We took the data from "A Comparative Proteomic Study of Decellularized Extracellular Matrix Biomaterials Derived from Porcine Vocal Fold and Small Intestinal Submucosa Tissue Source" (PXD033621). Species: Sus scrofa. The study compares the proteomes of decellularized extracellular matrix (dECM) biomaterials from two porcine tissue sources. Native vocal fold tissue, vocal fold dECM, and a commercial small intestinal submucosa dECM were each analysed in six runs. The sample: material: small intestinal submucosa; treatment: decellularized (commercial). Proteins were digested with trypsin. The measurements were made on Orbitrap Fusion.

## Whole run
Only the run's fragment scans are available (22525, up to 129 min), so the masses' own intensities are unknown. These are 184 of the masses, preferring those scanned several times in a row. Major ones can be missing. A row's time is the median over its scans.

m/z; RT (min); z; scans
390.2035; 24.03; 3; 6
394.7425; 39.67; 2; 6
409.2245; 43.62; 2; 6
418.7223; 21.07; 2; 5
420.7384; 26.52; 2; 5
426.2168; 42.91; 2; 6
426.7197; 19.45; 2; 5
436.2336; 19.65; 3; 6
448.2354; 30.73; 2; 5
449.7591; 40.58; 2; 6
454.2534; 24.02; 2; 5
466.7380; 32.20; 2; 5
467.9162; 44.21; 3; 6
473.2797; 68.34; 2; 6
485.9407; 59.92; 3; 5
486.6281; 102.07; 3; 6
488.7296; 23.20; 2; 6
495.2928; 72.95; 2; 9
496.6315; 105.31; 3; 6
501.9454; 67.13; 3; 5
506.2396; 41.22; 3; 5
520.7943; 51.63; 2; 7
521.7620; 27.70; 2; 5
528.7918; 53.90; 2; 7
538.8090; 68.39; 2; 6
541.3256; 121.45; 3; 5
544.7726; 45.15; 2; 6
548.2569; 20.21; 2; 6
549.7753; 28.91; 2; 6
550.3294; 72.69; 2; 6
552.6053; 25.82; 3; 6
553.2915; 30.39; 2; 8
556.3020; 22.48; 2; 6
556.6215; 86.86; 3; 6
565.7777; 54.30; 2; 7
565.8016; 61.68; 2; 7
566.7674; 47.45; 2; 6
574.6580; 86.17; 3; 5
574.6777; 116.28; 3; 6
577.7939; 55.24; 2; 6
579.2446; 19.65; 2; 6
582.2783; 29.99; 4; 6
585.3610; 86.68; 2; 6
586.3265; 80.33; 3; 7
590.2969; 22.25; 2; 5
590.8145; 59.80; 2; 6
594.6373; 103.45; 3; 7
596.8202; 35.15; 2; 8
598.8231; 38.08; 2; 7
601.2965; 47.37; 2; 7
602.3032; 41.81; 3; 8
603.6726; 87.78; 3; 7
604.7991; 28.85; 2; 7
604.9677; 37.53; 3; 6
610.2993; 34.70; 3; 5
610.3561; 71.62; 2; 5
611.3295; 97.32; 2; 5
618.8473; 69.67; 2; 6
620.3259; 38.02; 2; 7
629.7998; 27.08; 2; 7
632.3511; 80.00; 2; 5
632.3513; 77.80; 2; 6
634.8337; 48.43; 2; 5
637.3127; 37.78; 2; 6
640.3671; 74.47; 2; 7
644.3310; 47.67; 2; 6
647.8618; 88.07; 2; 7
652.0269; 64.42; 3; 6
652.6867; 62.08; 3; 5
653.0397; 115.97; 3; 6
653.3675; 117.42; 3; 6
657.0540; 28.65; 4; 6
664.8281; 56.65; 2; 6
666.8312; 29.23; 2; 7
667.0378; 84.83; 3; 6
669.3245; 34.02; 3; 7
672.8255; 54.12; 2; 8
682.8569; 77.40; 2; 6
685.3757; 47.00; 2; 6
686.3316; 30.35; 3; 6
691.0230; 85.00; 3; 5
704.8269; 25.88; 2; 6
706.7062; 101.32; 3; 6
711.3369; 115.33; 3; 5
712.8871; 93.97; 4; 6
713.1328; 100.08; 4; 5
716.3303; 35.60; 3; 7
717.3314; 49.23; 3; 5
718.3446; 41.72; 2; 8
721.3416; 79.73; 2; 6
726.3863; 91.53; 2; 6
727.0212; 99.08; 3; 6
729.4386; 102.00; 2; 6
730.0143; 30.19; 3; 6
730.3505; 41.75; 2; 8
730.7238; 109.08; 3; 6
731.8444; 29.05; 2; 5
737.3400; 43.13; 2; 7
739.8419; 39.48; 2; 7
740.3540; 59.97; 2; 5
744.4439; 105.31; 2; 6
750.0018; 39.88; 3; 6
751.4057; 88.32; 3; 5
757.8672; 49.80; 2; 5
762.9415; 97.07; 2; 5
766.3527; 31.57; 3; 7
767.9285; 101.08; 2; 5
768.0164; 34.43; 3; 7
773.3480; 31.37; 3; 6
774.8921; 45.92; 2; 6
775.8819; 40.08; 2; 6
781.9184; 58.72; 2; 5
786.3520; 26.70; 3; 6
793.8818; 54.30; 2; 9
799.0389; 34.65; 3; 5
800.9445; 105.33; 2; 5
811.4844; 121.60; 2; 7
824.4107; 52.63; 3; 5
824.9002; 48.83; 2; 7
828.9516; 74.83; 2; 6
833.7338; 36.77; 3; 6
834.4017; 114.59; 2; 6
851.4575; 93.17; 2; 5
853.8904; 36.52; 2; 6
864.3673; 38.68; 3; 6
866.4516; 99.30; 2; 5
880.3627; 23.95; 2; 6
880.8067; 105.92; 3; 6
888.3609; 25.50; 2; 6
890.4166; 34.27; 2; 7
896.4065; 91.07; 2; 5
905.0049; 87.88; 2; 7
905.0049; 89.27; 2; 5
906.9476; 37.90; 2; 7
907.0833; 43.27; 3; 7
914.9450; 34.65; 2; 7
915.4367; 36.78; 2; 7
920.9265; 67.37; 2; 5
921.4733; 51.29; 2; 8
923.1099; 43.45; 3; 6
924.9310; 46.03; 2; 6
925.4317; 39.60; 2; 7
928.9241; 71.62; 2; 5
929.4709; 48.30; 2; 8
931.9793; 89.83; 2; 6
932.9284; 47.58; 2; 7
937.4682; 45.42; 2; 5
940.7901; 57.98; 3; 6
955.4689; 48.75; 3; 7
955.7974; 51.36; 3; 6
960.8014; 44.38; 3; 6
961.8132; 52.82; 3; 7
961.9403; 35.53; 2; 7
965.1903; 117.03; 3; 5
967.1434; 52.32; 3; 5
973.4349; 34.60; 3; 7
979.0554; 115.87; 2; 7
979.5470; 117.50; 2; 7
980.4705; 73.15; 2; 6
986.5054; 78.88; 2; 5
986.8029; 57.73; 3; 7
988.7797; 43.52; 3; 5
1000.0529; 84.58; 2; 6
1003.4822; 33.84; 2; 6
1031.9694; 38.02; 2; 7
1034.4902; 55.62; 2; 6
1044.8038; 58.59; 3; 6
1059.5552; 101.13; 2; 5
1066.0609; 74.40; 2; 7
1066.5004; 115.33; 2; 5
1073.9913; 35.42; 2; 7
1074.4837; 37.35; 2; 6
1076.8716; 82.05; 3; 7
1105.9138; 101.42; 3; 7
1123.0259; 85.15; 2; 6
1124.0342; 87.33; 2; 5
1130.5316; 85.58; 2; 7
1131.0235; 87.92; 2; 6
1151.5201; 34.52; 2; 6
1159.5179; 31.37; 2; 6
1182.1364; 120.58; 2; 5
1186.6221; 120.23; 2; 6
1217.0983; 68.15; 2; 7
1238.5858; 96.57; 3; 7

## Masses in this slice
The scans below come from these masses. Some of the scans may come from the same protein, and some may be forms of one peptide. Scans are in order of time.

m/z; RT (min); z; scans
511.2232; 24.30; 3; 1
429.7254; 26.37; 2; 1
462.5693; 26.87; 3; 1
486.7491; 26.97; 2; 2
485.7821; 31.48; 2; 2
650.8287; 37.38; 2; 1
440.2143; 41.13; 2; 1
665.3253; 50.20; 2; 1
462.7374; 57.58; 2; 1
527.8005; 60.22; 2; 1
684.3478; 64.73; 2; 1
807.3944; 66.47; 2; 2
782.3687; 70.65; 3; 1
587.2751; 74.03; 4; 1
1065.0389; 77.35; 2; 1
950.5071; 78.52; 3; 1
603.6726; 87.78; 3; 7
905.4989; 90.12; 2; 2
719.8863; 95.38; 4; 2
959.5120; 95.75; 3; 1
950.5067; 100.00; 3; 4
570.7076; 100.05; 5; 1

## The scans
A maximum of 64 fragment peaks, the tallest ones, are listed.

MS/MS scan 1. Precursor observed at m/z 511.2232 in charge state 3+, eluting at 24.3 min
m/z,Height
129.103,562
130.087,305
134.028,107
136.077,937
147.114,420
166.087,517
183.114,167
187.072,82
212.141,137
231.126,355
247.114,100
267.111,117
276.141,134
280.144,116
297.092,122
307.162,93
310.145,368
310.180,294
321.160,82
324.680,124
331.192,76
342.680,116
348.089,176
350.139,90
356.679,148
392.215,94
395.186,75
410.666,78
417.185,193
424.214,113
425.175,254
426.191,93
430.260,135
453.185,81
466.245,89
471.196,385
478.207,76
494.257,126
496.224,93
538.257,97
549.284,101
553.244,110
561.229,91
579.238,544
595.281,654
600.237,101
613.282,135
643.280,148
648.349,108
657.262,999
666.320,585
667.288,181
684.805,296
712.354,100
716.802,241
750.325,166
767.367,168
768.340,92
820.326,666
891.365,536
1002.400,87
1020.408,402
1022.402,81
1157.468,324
Candidate peptides:
  VM[Oxidation]KHEAYGEC[Carboxymethyl]YK - 0.99
Matched peaks: 129.103 = y1-H2O, 130.087 = y1-NH3, 136.077 = immonium Y, 147.114 = y1, 183.114 = b2-CH4SO, 187.072 = int(GE), 247.114 = b2, 267.111 = int(HE), 276.141 = int(M[Oxidation]K), 310.180 = y2, 321.160 = b5 2+, 348.089 = int(GEC[Carboxymethyl]), 350.139 = int(YGE), 356.679 = b6 2+, 410.666 = y6 2+, 453.185 = y3-H2O, 466.245 = int(KHEA), 471.196 = y3, 478.207 = y11 3+, 494.257 = b4-H2O, 579.238 = y9 2+, 600.237 = y4, 643.280 = y10 2+, 648.349 = b6-CH4SO, 657.262 = y5, 684.805 = y11-CH4SO 2+, 712.354 = b6, 716.802 = y11 2+, 820.326 = y6, 891.365 = y7, 1002.400 = y8-H2O, 1020.408 = y8, 1157.468 = y9

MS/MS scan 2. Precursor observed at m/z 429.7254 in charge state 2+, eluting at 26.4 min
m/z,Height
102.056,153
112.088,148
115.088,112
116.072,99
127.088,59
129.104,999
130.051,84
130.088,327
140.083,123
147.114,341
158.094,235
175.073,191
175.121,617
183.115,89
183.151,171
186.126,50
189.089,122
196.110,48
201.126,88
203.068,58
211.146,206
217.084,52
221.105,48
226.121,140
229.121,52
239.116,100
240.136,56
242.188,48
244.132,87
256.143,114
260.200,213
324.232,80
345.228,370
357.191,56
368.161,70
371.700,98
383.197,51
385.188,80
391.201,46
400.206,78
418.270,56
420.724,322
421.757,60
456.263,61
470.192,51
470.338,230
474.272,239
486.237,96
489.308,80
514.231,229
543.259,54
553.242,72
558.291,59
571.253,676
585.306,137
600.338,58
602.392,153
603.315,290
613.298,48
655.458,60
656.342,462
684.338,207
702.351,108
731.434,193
Candidate peptides:
  [Formyl]-AREEGIR - 0.85
Matched peaks: 102.056 = immonium E, 112.088 = immonium R-NH3, 158.094 = y1-NH3, 175.121 = y1, 239.116 = b2-NH3, 256.143 = b2, 345.228 = y3, 357.191 = a3, 368.161 = b3-NH3, 371.700 = y6-NH3 2+, 385.188 = b3, 420.724 = parent-H2O 2+, 456.263 = y4-H2O, 474.272 = y4, 486.237 = a4, 514.231 = b4, 543.259 = a5, 553.242 = b5-H2O, 571.253 = b5, 585.306 = y5-H2O, 603.315 = y5, 656.342 = a6, 684.338 = b6

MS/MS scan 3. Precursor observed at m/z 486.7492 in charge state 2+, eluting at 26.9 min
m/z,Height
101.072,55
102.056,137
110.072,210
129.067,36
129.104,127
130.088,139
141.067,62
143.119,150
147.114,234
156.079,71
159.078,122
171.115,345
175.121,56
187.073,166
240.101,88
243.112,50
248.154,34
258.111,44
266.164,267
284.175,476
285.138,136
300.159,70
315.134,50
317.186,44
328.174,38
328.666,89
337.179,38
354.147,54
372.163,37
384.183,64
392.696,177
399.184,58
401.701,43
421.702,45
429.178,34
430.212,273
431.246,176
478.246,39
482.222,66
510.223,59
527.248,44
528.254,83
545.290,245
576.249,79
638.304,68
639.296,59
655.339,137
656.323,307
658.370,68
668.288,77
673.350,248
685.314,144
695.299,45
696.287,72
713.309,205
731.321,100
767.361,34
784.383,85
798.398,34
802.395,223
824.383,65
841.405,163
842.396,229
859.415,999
Candidate peptides:
  LGEQNFHK - 0.99
Matched peaks: 101.072 = immonium Q, 102.056 = immonium E, 110.072 = immonium H, 129.104 = y1-H2O, 130.088 = y1-NH3, 143.119 = a2, 147.114 = y1, 159.078 = int(GE-CO), 171.115 = b2, 187.073 = int(GE), 240.101 = int(EQ-H2O), 243.112 = int(QN), 258.111 = int(EQ), 266.164 = y2-H2O, 284.175 = y2, 285.138 = int(FH), 300.159 = b3, 315.134 = int(GEQ), 328.666 = y5-NH3 2+, 337.179 = y5 2+, 392.696 = y6-H2O 2+, 399.184 = int(NFH), 401.701 = y6 2+, 421.702 = y7-NH3 2+, 429.178 = int(GEQN), 430.212 = y7 2+, 431.246 = y3, 478.246 = parent-NH3 2+, 545.290 = y4, 656.323 = y5-NH3, 673.350 = y5, 784.383 = y6-H2O, 802.395 = y6, 841.405 = y7-H2O, 842.396 = y7-NH3, 859.415 = y7

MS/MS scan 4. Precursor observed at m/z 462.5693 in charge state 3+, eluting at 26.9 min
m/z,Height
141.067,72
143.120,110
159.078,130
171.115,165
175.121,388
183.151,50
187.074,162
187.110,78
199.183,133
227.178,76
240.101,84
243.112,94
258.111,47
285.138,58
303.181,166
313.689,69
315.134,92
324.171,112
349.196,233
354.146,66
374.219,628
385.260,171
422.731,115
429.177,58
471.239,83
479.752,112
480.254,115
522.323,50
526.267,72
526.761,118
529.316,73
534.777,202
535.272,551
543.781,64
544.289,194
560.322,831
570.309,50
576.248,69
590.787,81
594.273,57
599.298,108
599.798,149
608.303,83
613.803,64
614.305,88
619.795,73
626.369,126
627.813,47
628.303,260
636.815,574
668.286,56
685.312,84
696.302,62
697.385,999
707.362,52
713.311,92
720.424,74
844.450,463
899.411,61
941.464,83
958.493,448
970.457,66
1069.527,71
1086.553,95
Against scan 3, the neutral mass is about 413.20 Da heavier. The peaks in common include scan 3's b2. Shifted by that mass: that scan's y1 to 560.322 (y4 here), y2 to 697.385 (y5 here), y3 to 844.450 (y6 here), y4 to 958.493 (y7 here), y5 to 1086.553 (y8 here).
Candidate peptides:
  LGEQNFHK[Carboxymethyl]AQR - 0.75
Matched peaks: 143.120 = a2, 159.078 = int(GE-CO), 171.115 = b2, 175.121 = y1, 187.074 = int(GE), 240.101 = int(EQ-H2O), 243.112 = int(QN), 258.111 = int(EQ), 285.138 = int(FH), 303.181 = y2, 315.134 = int(GEQ), 324.171 = int(HK[Carboxymethyl]), 349.196 = y5 2+, 374.219 = y3, 422.731 = y6 2+, 429.177 = int(GEQN), 471.239 = y7-NH3 2+, 479.752 = y7 2+, 480.254 = y7 2+ iso1, 535.272 = y8-NH3 2+, 543.781 = y8 2+, 560.322 = y4, 599.298 = y9-H2O 2+, 599.798 = y9-H2O 2+ iso1, 608.303 = y9 2+, 627.813 = y10-H2O 2+, 628.303 = y10-NH3 2+, 636.815 = y10 2+, 697.385 = y5, 844.450 = y6, 941.464 = y7-NH3, 958.493 = y7, 1069.527 = y8-NH3, 1086.553 = y8

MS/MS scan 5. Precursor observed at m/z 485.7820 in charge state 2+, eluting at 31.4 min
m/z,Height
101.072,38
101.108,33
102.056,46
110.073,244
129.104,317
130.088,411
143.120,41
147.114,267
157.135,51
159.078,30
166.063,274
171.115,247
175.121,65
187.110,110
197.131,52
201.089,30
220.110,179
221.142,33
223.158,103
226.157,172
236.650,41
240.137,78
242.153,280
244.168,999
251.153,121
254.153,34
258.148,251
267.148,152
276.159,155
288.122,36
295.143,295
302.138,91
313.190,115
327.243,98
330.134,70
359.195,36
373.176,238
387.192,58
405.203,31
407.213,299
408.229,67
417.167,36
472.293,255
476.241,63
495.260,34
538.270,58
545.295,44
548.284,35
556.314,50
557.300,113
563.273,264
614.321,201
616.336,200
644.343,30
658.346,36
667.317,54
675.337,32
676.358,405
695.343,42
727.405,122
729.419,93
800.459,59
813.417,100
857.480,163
Candidate peptides:
  LGAIAK[Carboxymethyl]DPK - 0.75
Matched peaks: 101.108 = immonium K, 129.104 = y1-H2O, 130.088 = y1-NH3, 143.120 = a2, 147.114 = y1, 171.115 = b2, 226.157 = y2-H2O, 242.153 = b3, 244.168 = y2, 313.190 = int(GAIA), 359.195 = y3, 373.176 = int(AK[Carboxymethyl]D), 545.295 = y4, 616.336 = y5, 727.405 = b7, 729.419 = y6, 800.459 = y7, 857.480 = y8

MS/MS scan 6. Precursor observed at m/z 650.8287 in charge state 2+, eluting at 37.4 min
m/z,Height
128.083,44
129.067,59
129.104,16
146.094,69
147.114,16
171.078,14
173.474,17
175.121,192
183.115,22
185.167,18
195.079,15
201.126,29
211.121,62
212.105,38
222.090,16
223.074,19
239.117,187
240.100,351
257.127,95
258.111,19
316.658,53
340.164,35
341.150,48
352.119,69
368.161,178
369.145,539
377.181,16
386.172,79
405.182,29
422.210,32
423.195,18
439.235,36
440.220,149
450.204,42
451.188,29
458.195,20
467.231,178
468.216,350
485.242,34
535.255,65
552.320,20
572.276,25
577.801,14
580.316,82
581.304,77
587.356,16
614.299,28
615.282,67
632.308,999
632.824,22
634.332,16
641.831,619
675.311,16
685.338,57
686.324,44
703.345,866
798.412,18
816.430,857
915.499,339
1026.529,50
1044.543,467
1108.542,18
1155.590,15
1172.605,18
Candidate peptides:
  QQEVIAPGTSDR - 0.99
Matched peaks: 175.121 = y1, 239.117 = b2-H2O, 240.100 = b2-NH3, 257.127 = b2, 258.111 = int(QE), 316.658 = y6 2+, 368.161 = b3-H2O, 369.145 = b3-NH3, 377.181 = y3, 386.172 = b3, 458.195 = int(PGTSD), 467.231 = b4-H2O, 468.216 = b4-NH3, 485.242 = b4, 535.255 = y5, 577.801 = y11-H2O 2+, 580.316 = b5-H2O, 581.304 = b5-NH3, 614.299 = y6-H2O, 615.282 = y6-NH3, 632.308 = y6, 641.831 = parent-H2O 2+, 685.338 = y7-H2O, 686.324 = y7-NH3, 703.345 = y7, 798.412 = y8-H2O, 816.430 = y8, 915.499 = y9, 1026.529 = y10-H2O, 1044.543 = y10, 1108.542 = b11-H2O, 1172.605 = y11

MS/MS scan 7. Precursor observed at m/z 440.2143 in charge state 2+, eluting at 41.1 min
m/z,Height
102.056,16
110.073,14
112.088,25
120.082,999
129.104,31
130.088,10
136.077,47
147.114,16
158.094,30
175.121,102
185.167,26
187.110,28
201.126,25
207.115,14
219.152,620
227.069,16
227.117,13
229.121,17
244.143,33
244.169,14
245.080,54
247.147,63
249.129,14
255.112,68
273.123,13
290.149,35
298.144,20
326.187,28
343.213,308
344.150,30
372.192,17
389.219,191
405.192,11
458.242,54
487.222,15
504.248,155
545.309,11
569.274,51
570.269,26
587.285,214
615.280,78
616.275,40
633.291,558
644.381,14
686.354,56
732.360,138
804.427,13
Candidate peptides:
  FVEDVS[Formyl]R - 0.90
Matched peaks: 102.056 = immonium E, 112.088 = immonium R-NH3, 120.082 = immonium F, 158.094 = y1-NH3, 175.121 = y1, 201.126 = int(VE-CO), 219.152 = a2, 227.069 = int(ED-H2O), 229.121 = int(VE), 245.080 = int(ED), 247.147 = b2, 273.123 = y2-NH3, 290.149 = y2, 344.150 = int(VED), 372.192 = y3-NH3, 389.219 = y3, 487.222 = y4-NH3, 504.248 = y4, 615.280 = y5-H2O, 633.291 = y5, 732.360 = y6

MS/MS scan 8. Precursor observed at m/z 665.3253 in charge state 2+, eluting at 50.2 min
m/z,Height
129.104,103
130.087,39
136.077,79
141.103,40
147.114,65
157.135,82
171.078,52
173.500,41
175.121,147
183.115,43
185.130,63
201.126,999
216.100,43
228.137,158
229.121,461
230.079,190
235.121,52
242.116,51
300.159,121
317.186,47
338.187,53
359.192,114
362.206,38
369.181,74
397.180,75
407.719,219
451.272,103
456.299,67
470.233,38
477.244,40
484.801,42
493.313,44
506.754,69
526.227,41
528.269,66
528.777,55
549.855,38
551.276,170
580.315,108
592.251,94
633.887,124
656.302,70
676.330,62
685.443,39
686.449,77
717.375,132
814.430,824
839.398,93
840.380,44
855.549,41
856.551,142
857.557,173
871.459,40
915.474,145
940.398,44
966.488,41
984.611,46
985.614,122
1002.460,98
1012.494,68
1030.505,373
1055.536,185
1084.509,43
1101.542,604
Candidate peptides:
  DIAS[Formyl]TPHELYR - 0.90
Matched peaks: 136.077 = immonium Y, 157.135 = int(IA-CO), 175.121 = y1, 185.130 = int(IA), 201.126 = a2, 229.121 = b2, 235.121 = int(PH), 300.159 = b3, 338.187 = y2, 359.192 = y5 2+, 397.180 = b4-H2O, 407.719 = y6 2+, 451.272 = y3, 506.754 = y8-H2O 2+, 551.276 = y9 2+, 580.315 = y4, 717.375 = y5, 814.430 = y6, 915.474 = y7, 1012.494 = y8-H2O, 1030.505 = y8, 1084.509 = y9-NH3, 1101.542 = y9

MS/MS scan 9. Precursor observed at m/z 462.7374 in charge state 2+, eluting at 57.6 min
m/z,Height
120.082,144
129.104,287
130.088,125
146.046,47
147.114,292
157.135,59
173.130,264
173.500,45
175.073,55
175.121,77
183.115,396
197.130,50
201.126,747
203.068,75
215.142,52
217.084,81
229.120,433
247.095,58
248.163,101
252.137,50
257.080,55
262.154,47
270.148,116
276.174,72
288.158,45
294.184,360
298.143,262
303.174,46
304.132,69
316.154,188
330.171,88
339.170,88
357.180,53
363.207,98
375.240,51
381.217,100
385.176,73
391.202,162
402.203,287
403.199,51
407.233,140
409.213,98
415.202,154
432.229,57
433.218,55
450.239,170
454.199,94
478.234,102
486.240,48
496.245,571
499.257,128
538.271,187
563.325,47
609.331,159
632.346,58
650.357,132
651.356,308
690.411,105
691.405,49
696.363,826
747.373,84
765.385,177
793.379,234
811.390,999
Candidate peptides:
  IDSLS[Formyl]SFK - 0.50
  IDSLSS[Formyl]FK - 0.35
Matched peaks for the leading candidate: 120.082 = immonium F, 129.104 = y1-H2O, 130.088 = y1-NH3, 147.114 = y1, 175.073 = int(DS-CO), 201.126 = a2, 203.068 = int(DS), 229.120 = b2, 276.174 = y2-H2O, 288.158 = a3, 294.184 = y2, 298.143 = b3-H2O, 316.154 = b3, 363.207 = y3-H2O, 381.217 = y3, 478.234 = y4-H2O, 496.245 = y4, 609.331 = y5, 696.363 = y6, 793.379 = y7-H2O, 811.390 = y7

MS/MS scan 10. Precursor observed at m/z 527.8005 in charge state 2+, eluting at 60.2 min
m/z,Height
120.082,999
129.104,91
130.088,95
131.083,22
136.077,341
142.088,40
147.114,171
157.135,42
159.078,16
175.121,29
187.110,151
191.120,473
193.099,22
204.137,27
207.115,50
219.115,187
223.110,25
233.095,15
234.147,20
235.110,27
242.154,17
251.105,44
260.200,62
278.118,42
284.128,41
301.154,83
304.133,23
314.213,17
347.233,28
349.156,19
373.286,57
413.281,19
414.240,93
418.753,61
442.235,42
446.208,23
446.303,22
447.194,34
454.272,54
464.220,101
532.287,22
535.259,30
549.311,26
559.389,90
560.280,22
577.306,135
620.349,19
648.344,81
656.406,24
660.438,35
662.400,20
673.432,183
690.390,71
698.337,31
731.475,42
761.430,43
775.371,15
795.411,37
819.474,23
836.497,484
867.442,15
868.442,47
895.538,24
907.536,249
Candidate peptides:
  FAYNK[Carboxymethyl]LIK - 0.75
Matched peaks: 120.082 = immonium F, 129.104 = y1-H2O, 130.088 = y1-NH3, 136.077 = immonium Y, 147.114 = y1, 191.120 = a2, 207.115 = int(AY-CO), 219.115 = b2, 235.110 = int(AY), 260.200 = y2, 278.118 = int(YN), 301.154 = int(NK[Carboxymethyl]), 349.156 = int(AYN), 373.286 = y3, 413.281 = int(K[Carboxymethyl]LI), 414.240 = int(NK[Carboxymethyl]L), 418.753 = y6 2+, 454.272 = y7 2+, 464.220 = int(YNK[Carboxymethyl]), 535.259 = int(AYNK[Carboxymethyl]), 559.389 = y4, 577.306 = int(YNK[Carboxymethyl]L), 656.406 = y5-NH3, 673.432 = y5, 795.411 = b6, 819.474 = y6-NH3, 836.497 = y6, 907.536 = y7

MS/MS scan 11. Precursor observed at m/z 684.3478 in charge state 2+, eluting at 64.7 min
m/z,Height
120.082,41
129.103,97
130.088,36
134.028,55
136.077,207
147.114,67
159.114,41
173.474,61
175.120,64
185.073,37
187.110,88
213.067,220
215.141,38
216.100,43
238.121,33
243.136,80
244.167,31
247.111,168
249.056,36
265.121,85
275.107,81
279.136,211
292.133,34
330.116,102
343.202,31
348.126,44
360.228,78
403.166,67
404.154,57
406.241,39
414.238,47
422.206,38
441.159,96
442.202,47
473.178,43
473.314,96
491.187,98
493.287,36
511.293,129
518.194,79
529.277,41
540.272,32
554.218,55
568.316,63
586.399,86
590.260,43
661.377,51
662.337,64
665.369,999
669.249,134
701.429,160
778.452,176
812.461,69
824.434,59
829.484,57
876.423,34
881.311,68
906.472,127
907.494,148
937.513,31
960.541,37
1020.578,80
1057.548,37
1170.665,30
Candidate peptides:
  VSC[Carboxymethyl]LEIPGPP[Oxidation]GPK - 0.70
Matched peaks: 129.103 = y1-H2O, 130.088 = y1-NH3, 147.114 = y1, 159.114 = a2, 187.110 = b2, 244.167 = y2, 330.116 = b3-H2O, 348.126 = b3, 404.154 = int(C[Carboxymethyl]LE), 414.238 = y4, 422.206 = int(PGPP[Oxidation]G), 491.187 = int(SC[Carboxymethyl]LE), 511.293 = y5, 568.316 = y6, 590.260 = b5, 665.369 = y7, 778.452 = y8, 907.494 = y9, 1020.578 = y10

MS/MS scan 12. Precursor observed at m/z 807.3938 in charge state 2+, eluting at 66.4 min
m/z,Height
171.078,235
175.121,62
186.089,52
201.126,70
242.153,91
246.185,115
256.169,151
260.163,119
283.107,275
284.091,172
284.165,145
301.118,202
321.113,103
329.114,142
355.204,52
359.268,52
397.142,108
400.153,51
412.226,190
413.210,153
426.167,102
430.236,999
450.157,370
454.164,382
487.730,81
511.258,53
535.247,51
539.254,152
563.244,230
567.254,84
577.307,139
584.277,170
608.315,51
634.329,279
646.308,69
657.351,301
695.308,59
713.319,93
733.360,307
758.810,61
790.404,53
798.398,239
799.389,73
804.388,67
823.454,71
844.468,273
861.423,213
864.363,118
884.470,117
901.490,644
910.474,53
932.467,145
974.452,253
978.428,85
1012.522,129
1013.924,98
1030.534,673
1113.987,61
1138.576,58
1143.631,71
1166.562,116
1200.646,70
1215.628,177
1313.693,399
Candidate peptides:
  QGDP[Oxidation]GIEGPIGFP[Oxidation]GP[Oxidation]K - 0.75
Matched peaks: 171.078 = int(P[Oxidation]G), 186.089 = b2, 242.153 = y2-H2O, 260.163 = y2, 283.107 = b3-H2O, 284.091 = b3-NH3, 284.165 = int(P[Oxidation]GI), 301.118 = b3, 397.142 = b4-NH3, 412.226 = y4-H2O, 413.210 = y4-NH3, 430.236 = y4, 454.164 = b5-NH3, 567.254 = b6-NH3, 577.307 = y5, 584.277 = b6, 634.329 = y6, 657.351 = y13 2+, 695.308 = b7-H2O, 713.319 = b7, 798.398 = parent-H2O 2+, 844.468 = y8, 884.470 = y9-NH3, 901.490 = y9, 1012.522 = y10-H2O, 1030.534 = y10, 1143.631 = y11, 1166.562 = b12-H2O, 1200.646 = y12, 1313.693 = y13

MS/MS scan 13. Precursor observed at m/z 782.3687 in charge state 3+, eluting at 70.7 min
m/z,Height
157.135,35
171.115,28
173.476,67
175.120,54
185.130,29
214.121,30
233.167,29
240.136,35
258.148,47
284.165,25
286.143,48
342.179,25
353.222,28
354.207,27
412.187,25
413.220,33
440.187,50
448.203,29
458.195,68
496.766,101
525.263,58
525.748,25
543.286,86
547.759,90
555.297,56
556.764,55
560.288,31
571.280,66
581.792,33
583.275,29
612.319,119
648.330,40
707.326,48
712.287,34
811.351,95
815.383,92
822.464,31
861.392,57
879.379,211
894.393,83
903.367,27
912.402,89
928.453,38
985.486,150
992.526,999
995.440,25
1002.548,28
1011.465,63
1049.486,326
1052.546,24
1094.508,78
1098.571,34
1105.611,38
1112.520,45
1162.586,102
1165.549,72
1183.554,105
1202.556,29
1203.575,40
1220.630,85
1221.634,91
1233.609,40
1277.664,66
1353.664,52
Candidate peptides:
  ALC[Carboxymethyl]NHDVTVTAIGIGDM[Oxidation]FHEK - 0.99
Matched peaks: 157.135 = a2, 185.130 = b2, 258.148 = y2-H2O, 286.143 = int(IGD), 413.220 = y3, 440.187 = y7 2+, 547.759 = b10-H2O 2+, 556.764 = b10 2+, 560.288 = y4, 581.792 = y10 2+, 583.275 = b11-H2O 2+, 707.326 = y5, 712.287 = b6, 811.351 = b7, 815.383 = y7-CH4SO, 879.379 = y7, 894.393 = b8-H2O, 912.402 = b8, 985.486 = y9-CH4SO, 1011.465 = b9, 1049.486 = y9, 1094.508 = b10-H2O, 1098.571 = y10-CH4SO, 1112.520 = b10, 1165.549 = b11-H2O, 1183.554 = b11, 1233.609 = y11, 1353.664 = b13

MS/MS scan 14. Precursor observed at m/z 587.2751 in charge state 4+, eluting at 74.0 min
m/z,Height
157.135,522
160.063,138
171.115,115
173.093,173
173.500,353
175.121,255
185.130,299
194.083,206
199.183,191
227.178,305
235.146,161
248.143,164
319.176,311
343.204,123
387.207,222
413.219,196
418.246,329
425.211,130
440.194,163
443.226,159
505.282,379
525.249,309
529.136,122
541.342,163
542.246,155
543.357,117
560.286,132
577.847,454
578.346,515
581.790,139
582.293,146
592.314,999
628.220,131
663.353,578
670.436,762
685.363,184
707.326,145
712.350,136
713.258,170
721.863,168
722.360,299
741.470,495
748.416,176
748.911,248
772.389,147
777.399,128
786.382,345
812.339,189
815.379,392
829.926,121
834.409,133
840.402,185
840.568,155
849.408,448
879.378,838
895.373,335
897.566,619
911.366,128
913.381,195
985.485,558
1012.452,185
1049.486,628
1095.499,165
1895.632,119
Relative to scan 13, this peptide measures about 0.99 Da heavier. Recurring here: scan 13's b2, y3, y4, y5, y7, y7 2+, y9 and y10 2+. Shifted by that mass: that scan's b6 to 713.258, b7 to 812.339, b8 to 913.381, b9 to 1012.452.
Candidate peptides:
  ALC[Carboxymethyl]N[Deamidated]HDVTVTAIGIGDM[Oxidation]FHEK - 0.95
Matched peaks: 157.135 = a2, 185.130 = b2, 343.204 = int(TAIG), 413.219 = y3, 440.194 = y7 2+, 525.249 = y9 2+, 560.286 = y4, 581.790 = y10 2+, 582.293 = y10 2+ iso1, 707.326 = y5, 713.258 = b6, 812.339 = b7, 815.379 = y7-CH4SO, 879.378 = y7, 895.373 = b8-H2O, 913.381 = b8, 985.485 = y9-CH4SO, 1012.452 = b9, 1049.486 = y9, 1095.499 = b10-H2O

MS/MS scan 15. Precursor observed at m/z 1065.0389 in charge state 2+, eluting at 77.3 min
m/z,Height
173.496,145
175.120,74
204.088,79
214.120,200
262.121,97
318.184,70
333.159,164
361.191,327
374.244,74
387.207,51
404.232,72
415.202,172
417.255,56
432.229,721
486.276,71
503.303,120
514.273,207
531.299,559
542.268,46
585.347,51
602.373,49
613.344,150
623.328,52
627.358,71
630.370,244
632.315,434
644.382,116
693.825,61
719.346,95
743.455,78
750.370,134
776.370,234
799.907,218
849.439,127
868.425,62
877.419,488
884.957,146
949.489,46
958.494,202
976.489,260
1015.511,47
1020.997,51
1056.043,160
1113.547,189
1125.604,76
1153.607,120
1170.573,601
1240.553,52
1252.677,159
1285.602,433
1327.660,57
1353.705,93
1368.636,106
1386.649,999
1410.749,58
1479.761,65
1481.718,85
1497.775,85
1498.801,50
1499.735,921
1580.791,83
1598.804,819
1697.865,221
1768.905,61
Candidate peptides:
  VNFAVVITDGHVTGSPC[Carboxymethyl]GGIK - 0.99
Matched peaks: 214.120 = b2, 262.121 = int(NF), 318.184 = int(FAV), 333.159 = int(NFA), 361.191 = b3, 374.244 = y4, 404.232 = a4, 415.202 = b4-NH3, 417.255 = int(FAVV), 432.229 = b4, 503.303 = a5, 514.273 = b5-NH3, 531.299 = b5, 602.373 = a6, 613.344 = b6-NH3, 630.370 = b6, 632.315 = y6, 693.825 = y14 2+, 719.346 = y7, 743.455 = b7, 750.370 = y15 2+, 776.370 = y8, 799.907 = y16 2+, 849.439 = y17 2+, 877.419 = y9, 884.957 = y18 2+, 949.489 = y19-H2O 2+, 958.494 = y19 2+, 976.489 = y10, 1015.511 = y20 2+, 1056.043 = parent-H2O 2+, 1113.547 = y11, 1153.607 = b11, 1170.573 = y12, 1252.677 = b12, 1285.602 = y13, 1368.636 = y14-H2O, 1386.649 = y14, 1410.749 = b14, 1479.761 = b15-H2O, 1481.718 = y15-H2O, 1497.775 = b15, 1499.735 = y15, 1580.791 = y16-H2O, 1598.804 = y16, 1697.865 = y17, 1768.905 = y18

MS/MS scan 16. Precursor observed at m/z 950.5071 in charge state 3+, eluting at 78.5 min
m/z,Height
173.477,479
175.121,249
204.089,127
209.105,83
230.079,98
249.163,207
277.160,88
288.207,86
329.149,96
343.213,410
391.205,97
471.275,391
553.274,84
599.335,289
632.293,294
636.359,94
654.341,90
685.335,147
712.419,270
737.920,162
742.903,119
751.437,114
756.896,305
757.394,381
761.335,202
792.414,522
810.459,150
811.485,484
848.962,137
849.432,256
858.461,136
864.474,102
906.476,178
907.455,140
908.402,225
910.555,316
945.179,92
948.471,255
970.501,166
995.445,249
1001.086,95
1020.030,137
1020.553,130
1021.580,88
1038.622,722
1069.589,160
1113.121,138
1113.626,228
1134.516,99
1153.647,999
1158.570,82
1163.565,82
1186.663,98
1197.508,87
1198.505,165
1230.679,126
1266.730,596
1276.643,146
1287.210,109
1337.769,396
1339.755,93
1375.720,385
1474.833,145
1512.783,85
Candidate peptides:
  YLNSFSHVGTGIVHAIN[Deamidated]QVVLGAPAGAR - 0.99
Matched peaks: 175.121 = y1, 209.105 = int(HA), 249.163 = a2, 277.160 = b2, 391.205 = b3, 471.275 = y5, 599.335 = y7, 712.419 = y8, 737.920 = y15 2+, 756.896 = b14 2+, 757.394 = b14 2+ iso1, 792.414 = b15 2+, 811.485 = y9, 848.962 = b16 2+, 906.476 = b17 2+, 910.555 = y10, 948.471 = b8, 970.501 = b18 2+, 1001.086 = y21 2+, 1020.030 = b19 2+, 1021.580 = y11-NH3, 1038.622 = y11, 1113.121 = y23 2+, 1113.626 = y23 2+ iso1, 1153.647 = y12, 1163.565 = b11, 1186.663 = y24 2+, 1266.730 = y13, 1276.643 = b12, 1287.210 = y26 2+, 1337.769 = y14, 1375.720 = b13, 1474.833 = y15, 1512.783 = b14

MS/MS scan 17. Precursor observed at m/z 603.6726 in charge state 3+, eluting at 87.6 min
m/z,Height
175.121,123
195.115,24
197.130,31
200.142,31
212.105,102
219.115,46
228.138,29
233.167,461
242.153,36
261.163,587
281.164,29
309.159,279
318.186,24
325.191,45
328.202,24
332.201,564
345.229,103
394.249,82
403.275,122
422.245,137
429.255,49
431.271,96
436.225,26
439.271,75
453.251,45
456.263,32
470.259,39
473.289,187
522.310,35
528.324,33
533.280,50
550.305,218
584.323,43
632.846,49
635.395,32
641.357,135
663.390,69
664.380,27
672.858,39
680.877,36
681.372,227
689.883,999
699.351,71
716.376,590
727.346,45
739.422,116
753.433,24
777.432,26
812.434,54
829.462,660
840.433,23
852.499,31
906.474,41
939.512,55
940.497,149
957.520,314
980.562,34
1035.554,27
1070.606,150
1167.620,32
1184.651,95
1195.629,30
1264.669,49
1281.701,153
Candidate peptides:
  LFAVPPNLQLNEQGLR - 0.99
Matched peaks: 175.121 = y1, 195.115 = int(PP), 197.130 = int(VP), 200.142 = int(NL-CO), 212.105 = int(PN), 219.115 = int(FA), 228.138 = int(NL), 233.167 = a2, 242.153 = int(LQ), 261.163 = b2, 309.159 = int(PPN), 318.186 = int(FAV), 325.191 = int(PNL), 328.202 = y3-NH3, 332.201 = b3, 345.229 = y3, 403.275 = a4, 422.245 = int(PPNL), 431.271 = b4, 453.251 = int(PNLQ), 456.263 = y4-NH3, 470.259 = y8-H2O 2+, 473.289 = y4, 528.324 = b5, 550.305 = int(PPNLQ), 584.323 = y5-H2O, 632.846 = y11-NH3 2+, 641.357 = y11 2+, 663.390 = int(PPNLQL), 680.877 = y12-H2O 2+, 681.372 = y12-NH3 2+, 689.883 = y12 2+, 699.351 = y6-NH3, 716.376 = y6, 739.422 = b7, 812.434 = y7-NH3, 829.462 = y7, 852.499 = b8, 939.512 = y8-H2O, 940.497 = y8-NH3, 957.520 = y8, 980.562 = b9, 1070.606 = y9, 1167.620 = y10-NH3, 1184.651 = y10, 1264.669 = y11-NH3, 1281.701 = y11

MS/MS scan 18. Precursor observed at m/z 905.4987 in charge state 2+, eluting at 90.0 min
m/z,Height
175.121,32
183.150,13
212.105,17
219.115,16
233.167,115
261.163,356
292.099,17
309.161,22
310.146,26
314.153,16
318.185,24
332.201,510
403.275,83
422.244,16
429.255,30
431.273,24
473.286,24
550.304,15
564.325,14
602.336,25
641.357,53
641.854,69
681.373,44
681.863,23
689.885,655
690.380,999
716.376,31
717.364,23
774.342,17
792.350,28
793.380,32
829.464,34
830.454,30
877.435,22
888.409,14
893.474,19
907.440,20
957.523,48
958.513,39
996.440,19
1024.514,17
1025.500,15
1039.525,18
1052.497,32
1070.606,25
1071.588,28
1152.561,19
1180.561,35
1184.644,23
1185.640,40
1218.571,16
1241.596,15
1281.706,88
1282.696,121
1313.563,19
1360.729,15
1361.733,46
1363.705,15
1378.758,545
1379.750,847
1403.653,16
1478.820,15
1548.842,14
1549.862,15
Relative to scan 17, the neutral mass is about 0.99 Da heavier. Shared peaks include scan 17's b3, b4, y1, y4, y6, y7, y8 and y9. Shifted by that mass, divided by the ion's charge: that scan's y10 to 1185.640, y11 to 1282.696, y11 2+ to 641.854, y12 2+ to 690.380.
Candidate peptides:
  LFAVPPN[Deamidated]LQLNEQGLR - 0.70
  LFAVPPNLQLN[Deamidated]EQGLR - 0.25
Matched peaks for the leading candidate: 175.121 = y1, 219.115 = int(FA), 233.167 = a2, 261.163 = b2, 310.146 = int(PPN[Deamidated]), 318.185 = int(FAV), 332.201 = b3, 403.275 = a4, 431.273 = b4, 473.286 = y4, 602.336 = y5, 641.854 = y11 2+, 681.373 = y12-H2O 2+, 681.863 = y12-NH3 2+, 690.380 = y12 2+, 716.376 = y6, 829.464 = y7, 957.523 = y8, 1070.606 = y9, 1185.640 = y10, 1282.696 = y11, 1361.733 = y12-H2O, 1379.750 = y12, 1478.820 = y13, 1549.862 = y14

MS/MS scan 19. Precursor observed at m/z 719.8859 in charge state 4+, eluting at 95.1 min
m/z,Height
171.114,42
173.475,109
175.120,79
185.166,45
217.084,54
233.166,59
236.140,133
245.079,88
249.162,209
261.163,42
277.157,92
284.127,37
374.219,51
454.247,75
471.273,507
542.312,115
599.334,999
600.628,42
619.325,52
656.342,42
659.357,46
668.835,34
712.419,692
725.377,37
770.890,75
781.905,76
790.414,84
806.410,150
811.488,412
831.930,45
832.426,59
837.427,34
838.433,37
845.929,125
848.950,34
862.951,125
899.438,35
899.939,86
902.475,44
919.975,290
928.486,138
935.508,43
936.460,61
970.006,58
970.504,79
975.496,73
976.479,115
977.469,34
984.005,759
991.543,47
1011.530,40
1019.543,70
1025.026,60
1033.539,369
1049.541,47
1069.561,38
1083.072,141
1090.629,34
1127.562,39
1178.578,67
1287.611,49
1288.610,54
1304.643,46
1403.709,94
Candidate peptides:
  YLNS[Formyl]FSHVGTGIVHAINQVVLGAPAGAR - 0.40
  YLNSFS[Formyl]HVGTGIVHAINQVVLGAPAGAR - 0.40
  YLNSFSHVGT[Formyl]GIVHAINQVVLGAPAGAR - 0.05
Matched peaks for the leading candidate: 171.114 = int(GI), 175.120 = y1, 236.140 = y5 2+, 249.162 = a2, 277.157 = b2, 374.219 = y4, 454.247 = y5-NH3, 471.273 = y5, 542.312 = y6, 599.334 = y7, 656.342 = b18 3+, 712.419 = y8, 770.890 = b14 2+, 806.410 = b15 2+, 811.488 = y9, 862.951 = b16 2+, 919.975 = b17 2+, 975.496 = b18-NH3 2+, 984.005 = b18 2+, 1025.026 = b19-NH3 2+, 1033.539 = b19 2+, 1083.072 = b20 2+, 1287.611 = b12-NH3, 1288.610 = b12-NH3 iso1, 1304.643 = b12, 1403.709 = b13

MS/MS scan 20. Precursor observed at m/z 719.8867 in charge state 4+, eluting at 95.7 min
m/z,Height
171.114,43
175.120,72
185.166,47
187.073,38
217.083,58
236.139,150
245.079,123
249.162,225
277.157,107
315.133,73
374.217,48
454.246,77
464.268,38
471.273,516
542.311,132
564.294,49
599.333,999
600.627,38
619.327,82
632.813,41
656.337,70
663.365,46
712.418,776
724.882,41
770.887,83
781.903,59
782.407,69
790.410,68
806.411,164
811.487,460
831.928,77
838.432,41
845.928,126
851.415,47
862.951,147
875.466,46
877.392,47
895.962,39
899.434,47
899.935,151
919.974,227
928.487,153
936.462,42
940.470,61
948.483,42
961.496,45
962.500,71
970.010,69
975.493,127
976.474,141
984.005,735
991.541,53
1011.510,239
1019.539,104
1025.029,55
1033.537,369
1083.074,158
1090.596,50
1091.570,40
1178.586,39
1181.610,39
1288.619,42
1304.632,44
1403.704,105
Candidate peptides:
  YLNS[Formyl]FSHVGTGIVHAINQVVLGAPAGAR - 0.40
  YLNSFS[Formyl]HVGTGIVHAINQVVLGAPAGAR - 0.40
Matched peaks for the leading candidate: 171.114 = int(GI), 175.120 = y1, 236.139 = y5 2+, 249.162 = a2, 277.157 = b2, 374.217 = y4, 454.246 = y5-NH3, 471.273 = y5, 542.311 = y6, 599.333 = y7, 656.337 = b18 3+, 712.418 = y8, 770.887 = b14 2+, 806.411 = b15 2+, 811.487 = y9, 862.951 = b16 2+, 877.392 = b7, 919.974 = b17 2+, 975.493 = b18-NH3 2+, 984.005 = b18 2+, 1025.029 = b19-NH3 2+, 1033.537 = b19 2+, 1083.074 = b20 2+, 1304.632 = b12, 1403.704 = b13

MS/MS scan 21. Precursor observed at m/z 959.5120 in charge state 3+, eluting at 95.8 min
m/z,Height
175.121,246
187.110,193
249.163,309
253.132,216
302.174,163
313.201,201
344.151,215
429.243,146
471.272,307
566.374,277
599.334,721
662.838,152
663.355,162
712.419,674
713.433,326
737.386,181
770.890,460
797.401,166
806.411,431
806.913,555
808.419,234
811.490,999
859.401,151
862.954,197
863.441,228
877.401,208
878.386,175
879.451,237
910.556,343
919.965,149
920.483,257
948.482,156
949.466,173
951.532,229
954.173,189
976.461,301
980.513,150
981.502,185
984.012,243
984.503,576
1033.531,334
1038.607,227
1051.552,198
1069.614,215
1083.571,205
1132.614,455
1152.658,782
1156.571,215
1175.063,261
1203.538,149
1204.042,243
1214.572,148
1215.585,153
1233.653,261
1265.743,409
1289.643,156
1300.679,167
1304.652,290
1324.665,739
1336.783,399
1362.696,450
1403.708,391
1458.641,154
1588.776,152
Candidate peptides:
  YLNS[Formyl]FSHVGTGIVHAINQVVLGAPAGAR - 0.40
  YLNSFS[Formyl]HVGTGIVHAINQVVLGAPAGAR - 0.40
Matched peaks for the leading candidate: 175.121 = y1, 249.163 = a2, 471.272 = y5, 599.334 = y7, 712.419 = y8, 770.890 = b14 2+, 797.401 = b15-H2O 2+, 806.411 = b15 2+, 806.913 = b15 2+ iso1, 811.490 = y9, 862.954 = b16 2+, 877.401 = b7, 910.556 = y10, 919.965 = b17 2+, 976.461 = b8, 984.012 = b18 2+, 1033.531 = b19 2+, 1038.607 = y11, 1152.658 = y12, 1265.743 = y13, 1300.679 = y26 2+, 1304.652 = b12, 1336.783 = y14, 1403.708 = b13

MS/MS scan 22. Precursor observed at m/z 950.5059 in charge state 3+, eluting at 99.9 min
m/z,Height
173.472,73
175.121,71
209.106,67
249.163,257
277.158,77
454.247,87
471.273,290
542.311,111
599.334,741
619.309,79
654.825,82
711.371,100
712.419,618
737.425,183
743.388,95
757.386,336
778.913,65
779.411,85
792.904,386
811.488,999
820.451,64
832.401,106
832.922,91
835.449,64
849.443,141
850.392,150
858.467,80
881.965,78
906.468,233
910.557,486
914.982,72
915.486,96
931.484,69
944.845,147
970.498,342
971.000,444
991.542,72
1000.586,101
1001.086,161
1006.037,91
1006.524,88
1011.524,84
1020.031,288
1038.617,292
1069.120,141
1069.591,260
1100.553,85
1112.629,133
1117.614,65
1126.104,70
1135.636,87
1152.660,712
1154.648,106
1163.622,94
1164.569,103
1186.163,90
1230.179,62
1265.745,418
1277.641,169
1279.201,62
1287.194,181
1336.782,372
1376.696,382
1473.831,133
Same precursor as scan 16, but 21 min later. A modification may sit on another residue here, which would move the fragments between the two sites. Recurring here: that scan's y1, y5, y7, y8, y9, y10, y11 and y26 2+.
Candidate peptides:
  YLN[Deamidated]SFSHVGTGIVHAINQVVLGAPAGAR - 0.90
Matched peaks: 175.121 = y1, 209.106 = int(HA), 249.163 = a2, 277.158 = b2, 454.247 = y5-NH3, 471.273 = y5, 542.311 = y6, 599.334 = y7, 712.419 = y8, 737.425 = y15 2+, 757.386 = b14 2+, 792.904 = b15 2+, 811.488 = y9, 849.443 = b16 2+, 858.467 = y26 3+, 906.468 = b17 2+, 910.557 = y10, 944.845 = parent-NH3 3+, 970.498 = b18 2+, 971.000 = b18 2+ iso1, 1000.586 = y21 2+, 1001.086 = y21 2+ iso1, 1011.524 = b19-NH3 2+, 1020.031 = b19 2+, 1038.617 = y11, 1069.120 = y22 2+, 1112.629 = y23 2+, 1126.104 = b21 2+, 1135.636 = y12-NH3, 1152.660 = y12, 1186.163 = y24 2+, 1265.745 = y13, 1277.641 = b12, 1287.194 = y26 2+, 1336.782 = y14, 1376.696 = b13, 1473.831 = y15

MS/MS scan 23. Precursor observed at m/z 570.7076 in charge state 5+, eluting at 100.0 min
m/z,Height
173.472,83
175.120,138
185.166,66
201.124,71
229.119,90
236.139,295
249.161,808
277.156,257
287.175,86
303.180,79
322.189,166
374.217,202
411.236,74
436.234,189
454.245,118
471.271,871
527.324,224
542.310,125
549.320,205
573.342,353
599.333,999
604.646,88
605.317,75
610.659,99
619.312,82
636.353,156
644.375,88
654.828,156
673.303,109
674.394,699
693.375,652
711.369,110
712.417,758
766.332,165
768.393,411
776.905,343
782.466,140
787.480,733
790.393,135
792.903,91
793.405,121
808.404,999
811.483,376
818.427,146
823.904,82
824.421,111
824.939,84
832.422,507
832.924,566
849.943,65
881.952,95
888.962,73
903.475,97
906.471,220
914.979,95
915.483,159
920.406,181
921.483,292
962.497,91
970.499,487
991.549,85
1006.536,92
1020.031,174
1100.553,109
The same neutral mass as scan 16, at another charge, but 22 min later. A modification may sit on another residue here, which would move the fragments between the two sites. The peaks in common include that scan's b17 2+, b18 2+, b19 2+, y1, y5, y7, y8 and y9.
Candidate peptides:
  YLN[Deamidated]SFSHVGTGIVHAINQVVLGAPAGAR - 0.65
  YLNSFSHVGTGIVHAIN[Deamidated]QVVLGAPAGAR - 0.10
Matched peaks for the leading candidate: 175.120 = y1, 236.139 = y5 2+, 249.161 = a2, 277.156 = b2, 303.180 = y3, 322.189 = int(HAI), 374.217 = y4, 436.234 = int(HAIN), 454.245 = y5-NH3, 471.271 = y5, 542.310 = y6, 599.333 = y7, 604.646 = b17 3+, 712.417 = y8, 792.903 = b15 2+, 793.405 = b15 2+ iso1, 811.483 = y9, 906.471 = b17 2+, 970.499 = b18 2+, 1020.031 = b19 2+

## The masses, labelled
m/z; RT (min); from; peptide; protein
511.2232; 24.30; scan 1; VM[Oxidation]KHEAYGEC[Carboxymethyl]YK; Collagen alpha-2(VI) chain (A0A480W6C8)
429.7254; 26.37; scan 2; [Formyl]-AREEGIR; Collagen alpha-2(VI) chain (A0A480W6C8)
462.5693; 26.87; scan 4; LGEQNFHK[Carboxymethyl]AQR (uncertain); Collagen alpha-2(VI) chain (A0A480W6C8), if the peptide is right
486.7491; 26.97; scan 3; LGEQNFHK; Collagen alpha-2(VI) chain (A0A480W6C8)
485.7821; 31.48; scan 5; LGAIAK[Carboxymethyl]DPK (uncertain); Collagen alpha-2(VI) chain (A0A480W6C8), if the peptide is right
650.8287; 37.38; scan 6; QQEVIAPGTSDR; Collagen alpha-2(VI) chain (A0A480W6C8)
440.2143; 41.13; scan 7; FVEDVS[Formyl]R; Collagen alpha-2(VI) chain (A0A480W6C8)
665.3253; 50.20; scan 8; DIAS[Formyl]TPHELYR; Collagen alpha-2(VI) chain (A0A480W6C8)
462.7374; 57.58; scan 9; IDSLS[Formyl]SFK (site uncertain); Collagen alpha-2(VI) chain (A0A480W6C8)
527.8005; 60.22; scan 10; FAYNK[Carboxymethyl]LIK (uncertain); Collagen alpha-2(VI) chain (A0A480W6C8), if the peptide is right
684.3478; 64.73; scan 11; VSC[Carboxymethyl]LEIPGPP[Oxidation]GPK (uncertain); Collagen alpha-2(VI) chain (A0A480W6C8), if the peptide is right
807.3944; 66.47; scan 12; QGDP[Oxidation]GIEGPIGFP[Oxidation]GP[Oxidation]K (uncertain); Collagen alpha-2(VI) chain (A0A480W6C8), if the peptide is right
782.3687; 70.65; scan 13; ALC[Carboxymethyl]NHDVTVTAIGIGDM[Oxidation]FHEK; Collagen alpha-2(VI) chain (A0A480W6C8)
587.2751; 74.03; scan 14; ALC[Carboxymethyl]N[Deamidated]HDVTVTAIGIGDM[Oxidation]FHEK; Collagen alpha-2(VI) chain (A0A480W6C8)
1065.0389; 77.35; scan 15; VNFAVVITDGHVTGSPC[Carboxymethyl]GGIK; Collagen alpha-2(VI) chain (A0A480W6C8)
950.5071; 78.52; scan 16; YLNSFSHVGTGIVHAIN[Deamidated]QVVLGAPAGAR; Collagen alpha-2(VI) chain (A0A480W6C8)
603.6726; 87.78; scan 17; LFAVPPNLQLNEQGLR; Collagen alpha-2(VI) chain (A0A480W6C8)
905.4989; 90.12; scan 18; LFAVPPN[Deamidated]LQLNEQGLR (site uncertain); Collagen alpha-2(VI) chain (A0A480W6C8)
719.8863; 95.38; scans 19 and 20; YLNS[Formyl]FSHVGTGIVHAINQVVLGAPAGAR (site uncertain); Collagen alpha-2(VI) chain (A0A480W6C8)
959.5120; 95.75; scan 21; YLNS[Formyl]FSHVGTGIVHAINQVVLGAPAGAR (only a guess); Collagen alpha-2(VI) chain (A0A480W6C8), if the peptide is right
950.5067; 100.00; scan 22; YLN[Deamidated]SFSHVGTGIVHAINQVVLGAPAGAR; Collagen alpha-2(VI) chain (A0A480W6C8)
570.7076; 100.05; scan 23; YLN[Deamidated]SFSHVGTGIVHAINQVVLGAPAGAR (uncertain); Collagen alpha-2(VI) chain (A0A480W6C8), if the peptide is right

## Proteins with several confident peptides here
- Scans 1, 2, 3, 6, 7, 8, 9, 13, 14, 15, 16, 17, 18, 19, 20 and 22: 11 peptides of Collagen alpha-2(VI) chain (A0A480W6C8). These scans cover residues 31-42, 162-182, 188-221, 245-256, 689-696, 754-774, 852-859, 863-869 and 918-945 of its 1027 residues. Scans 4, 5, 10, 11, 12, 21 and 23 may belong here too.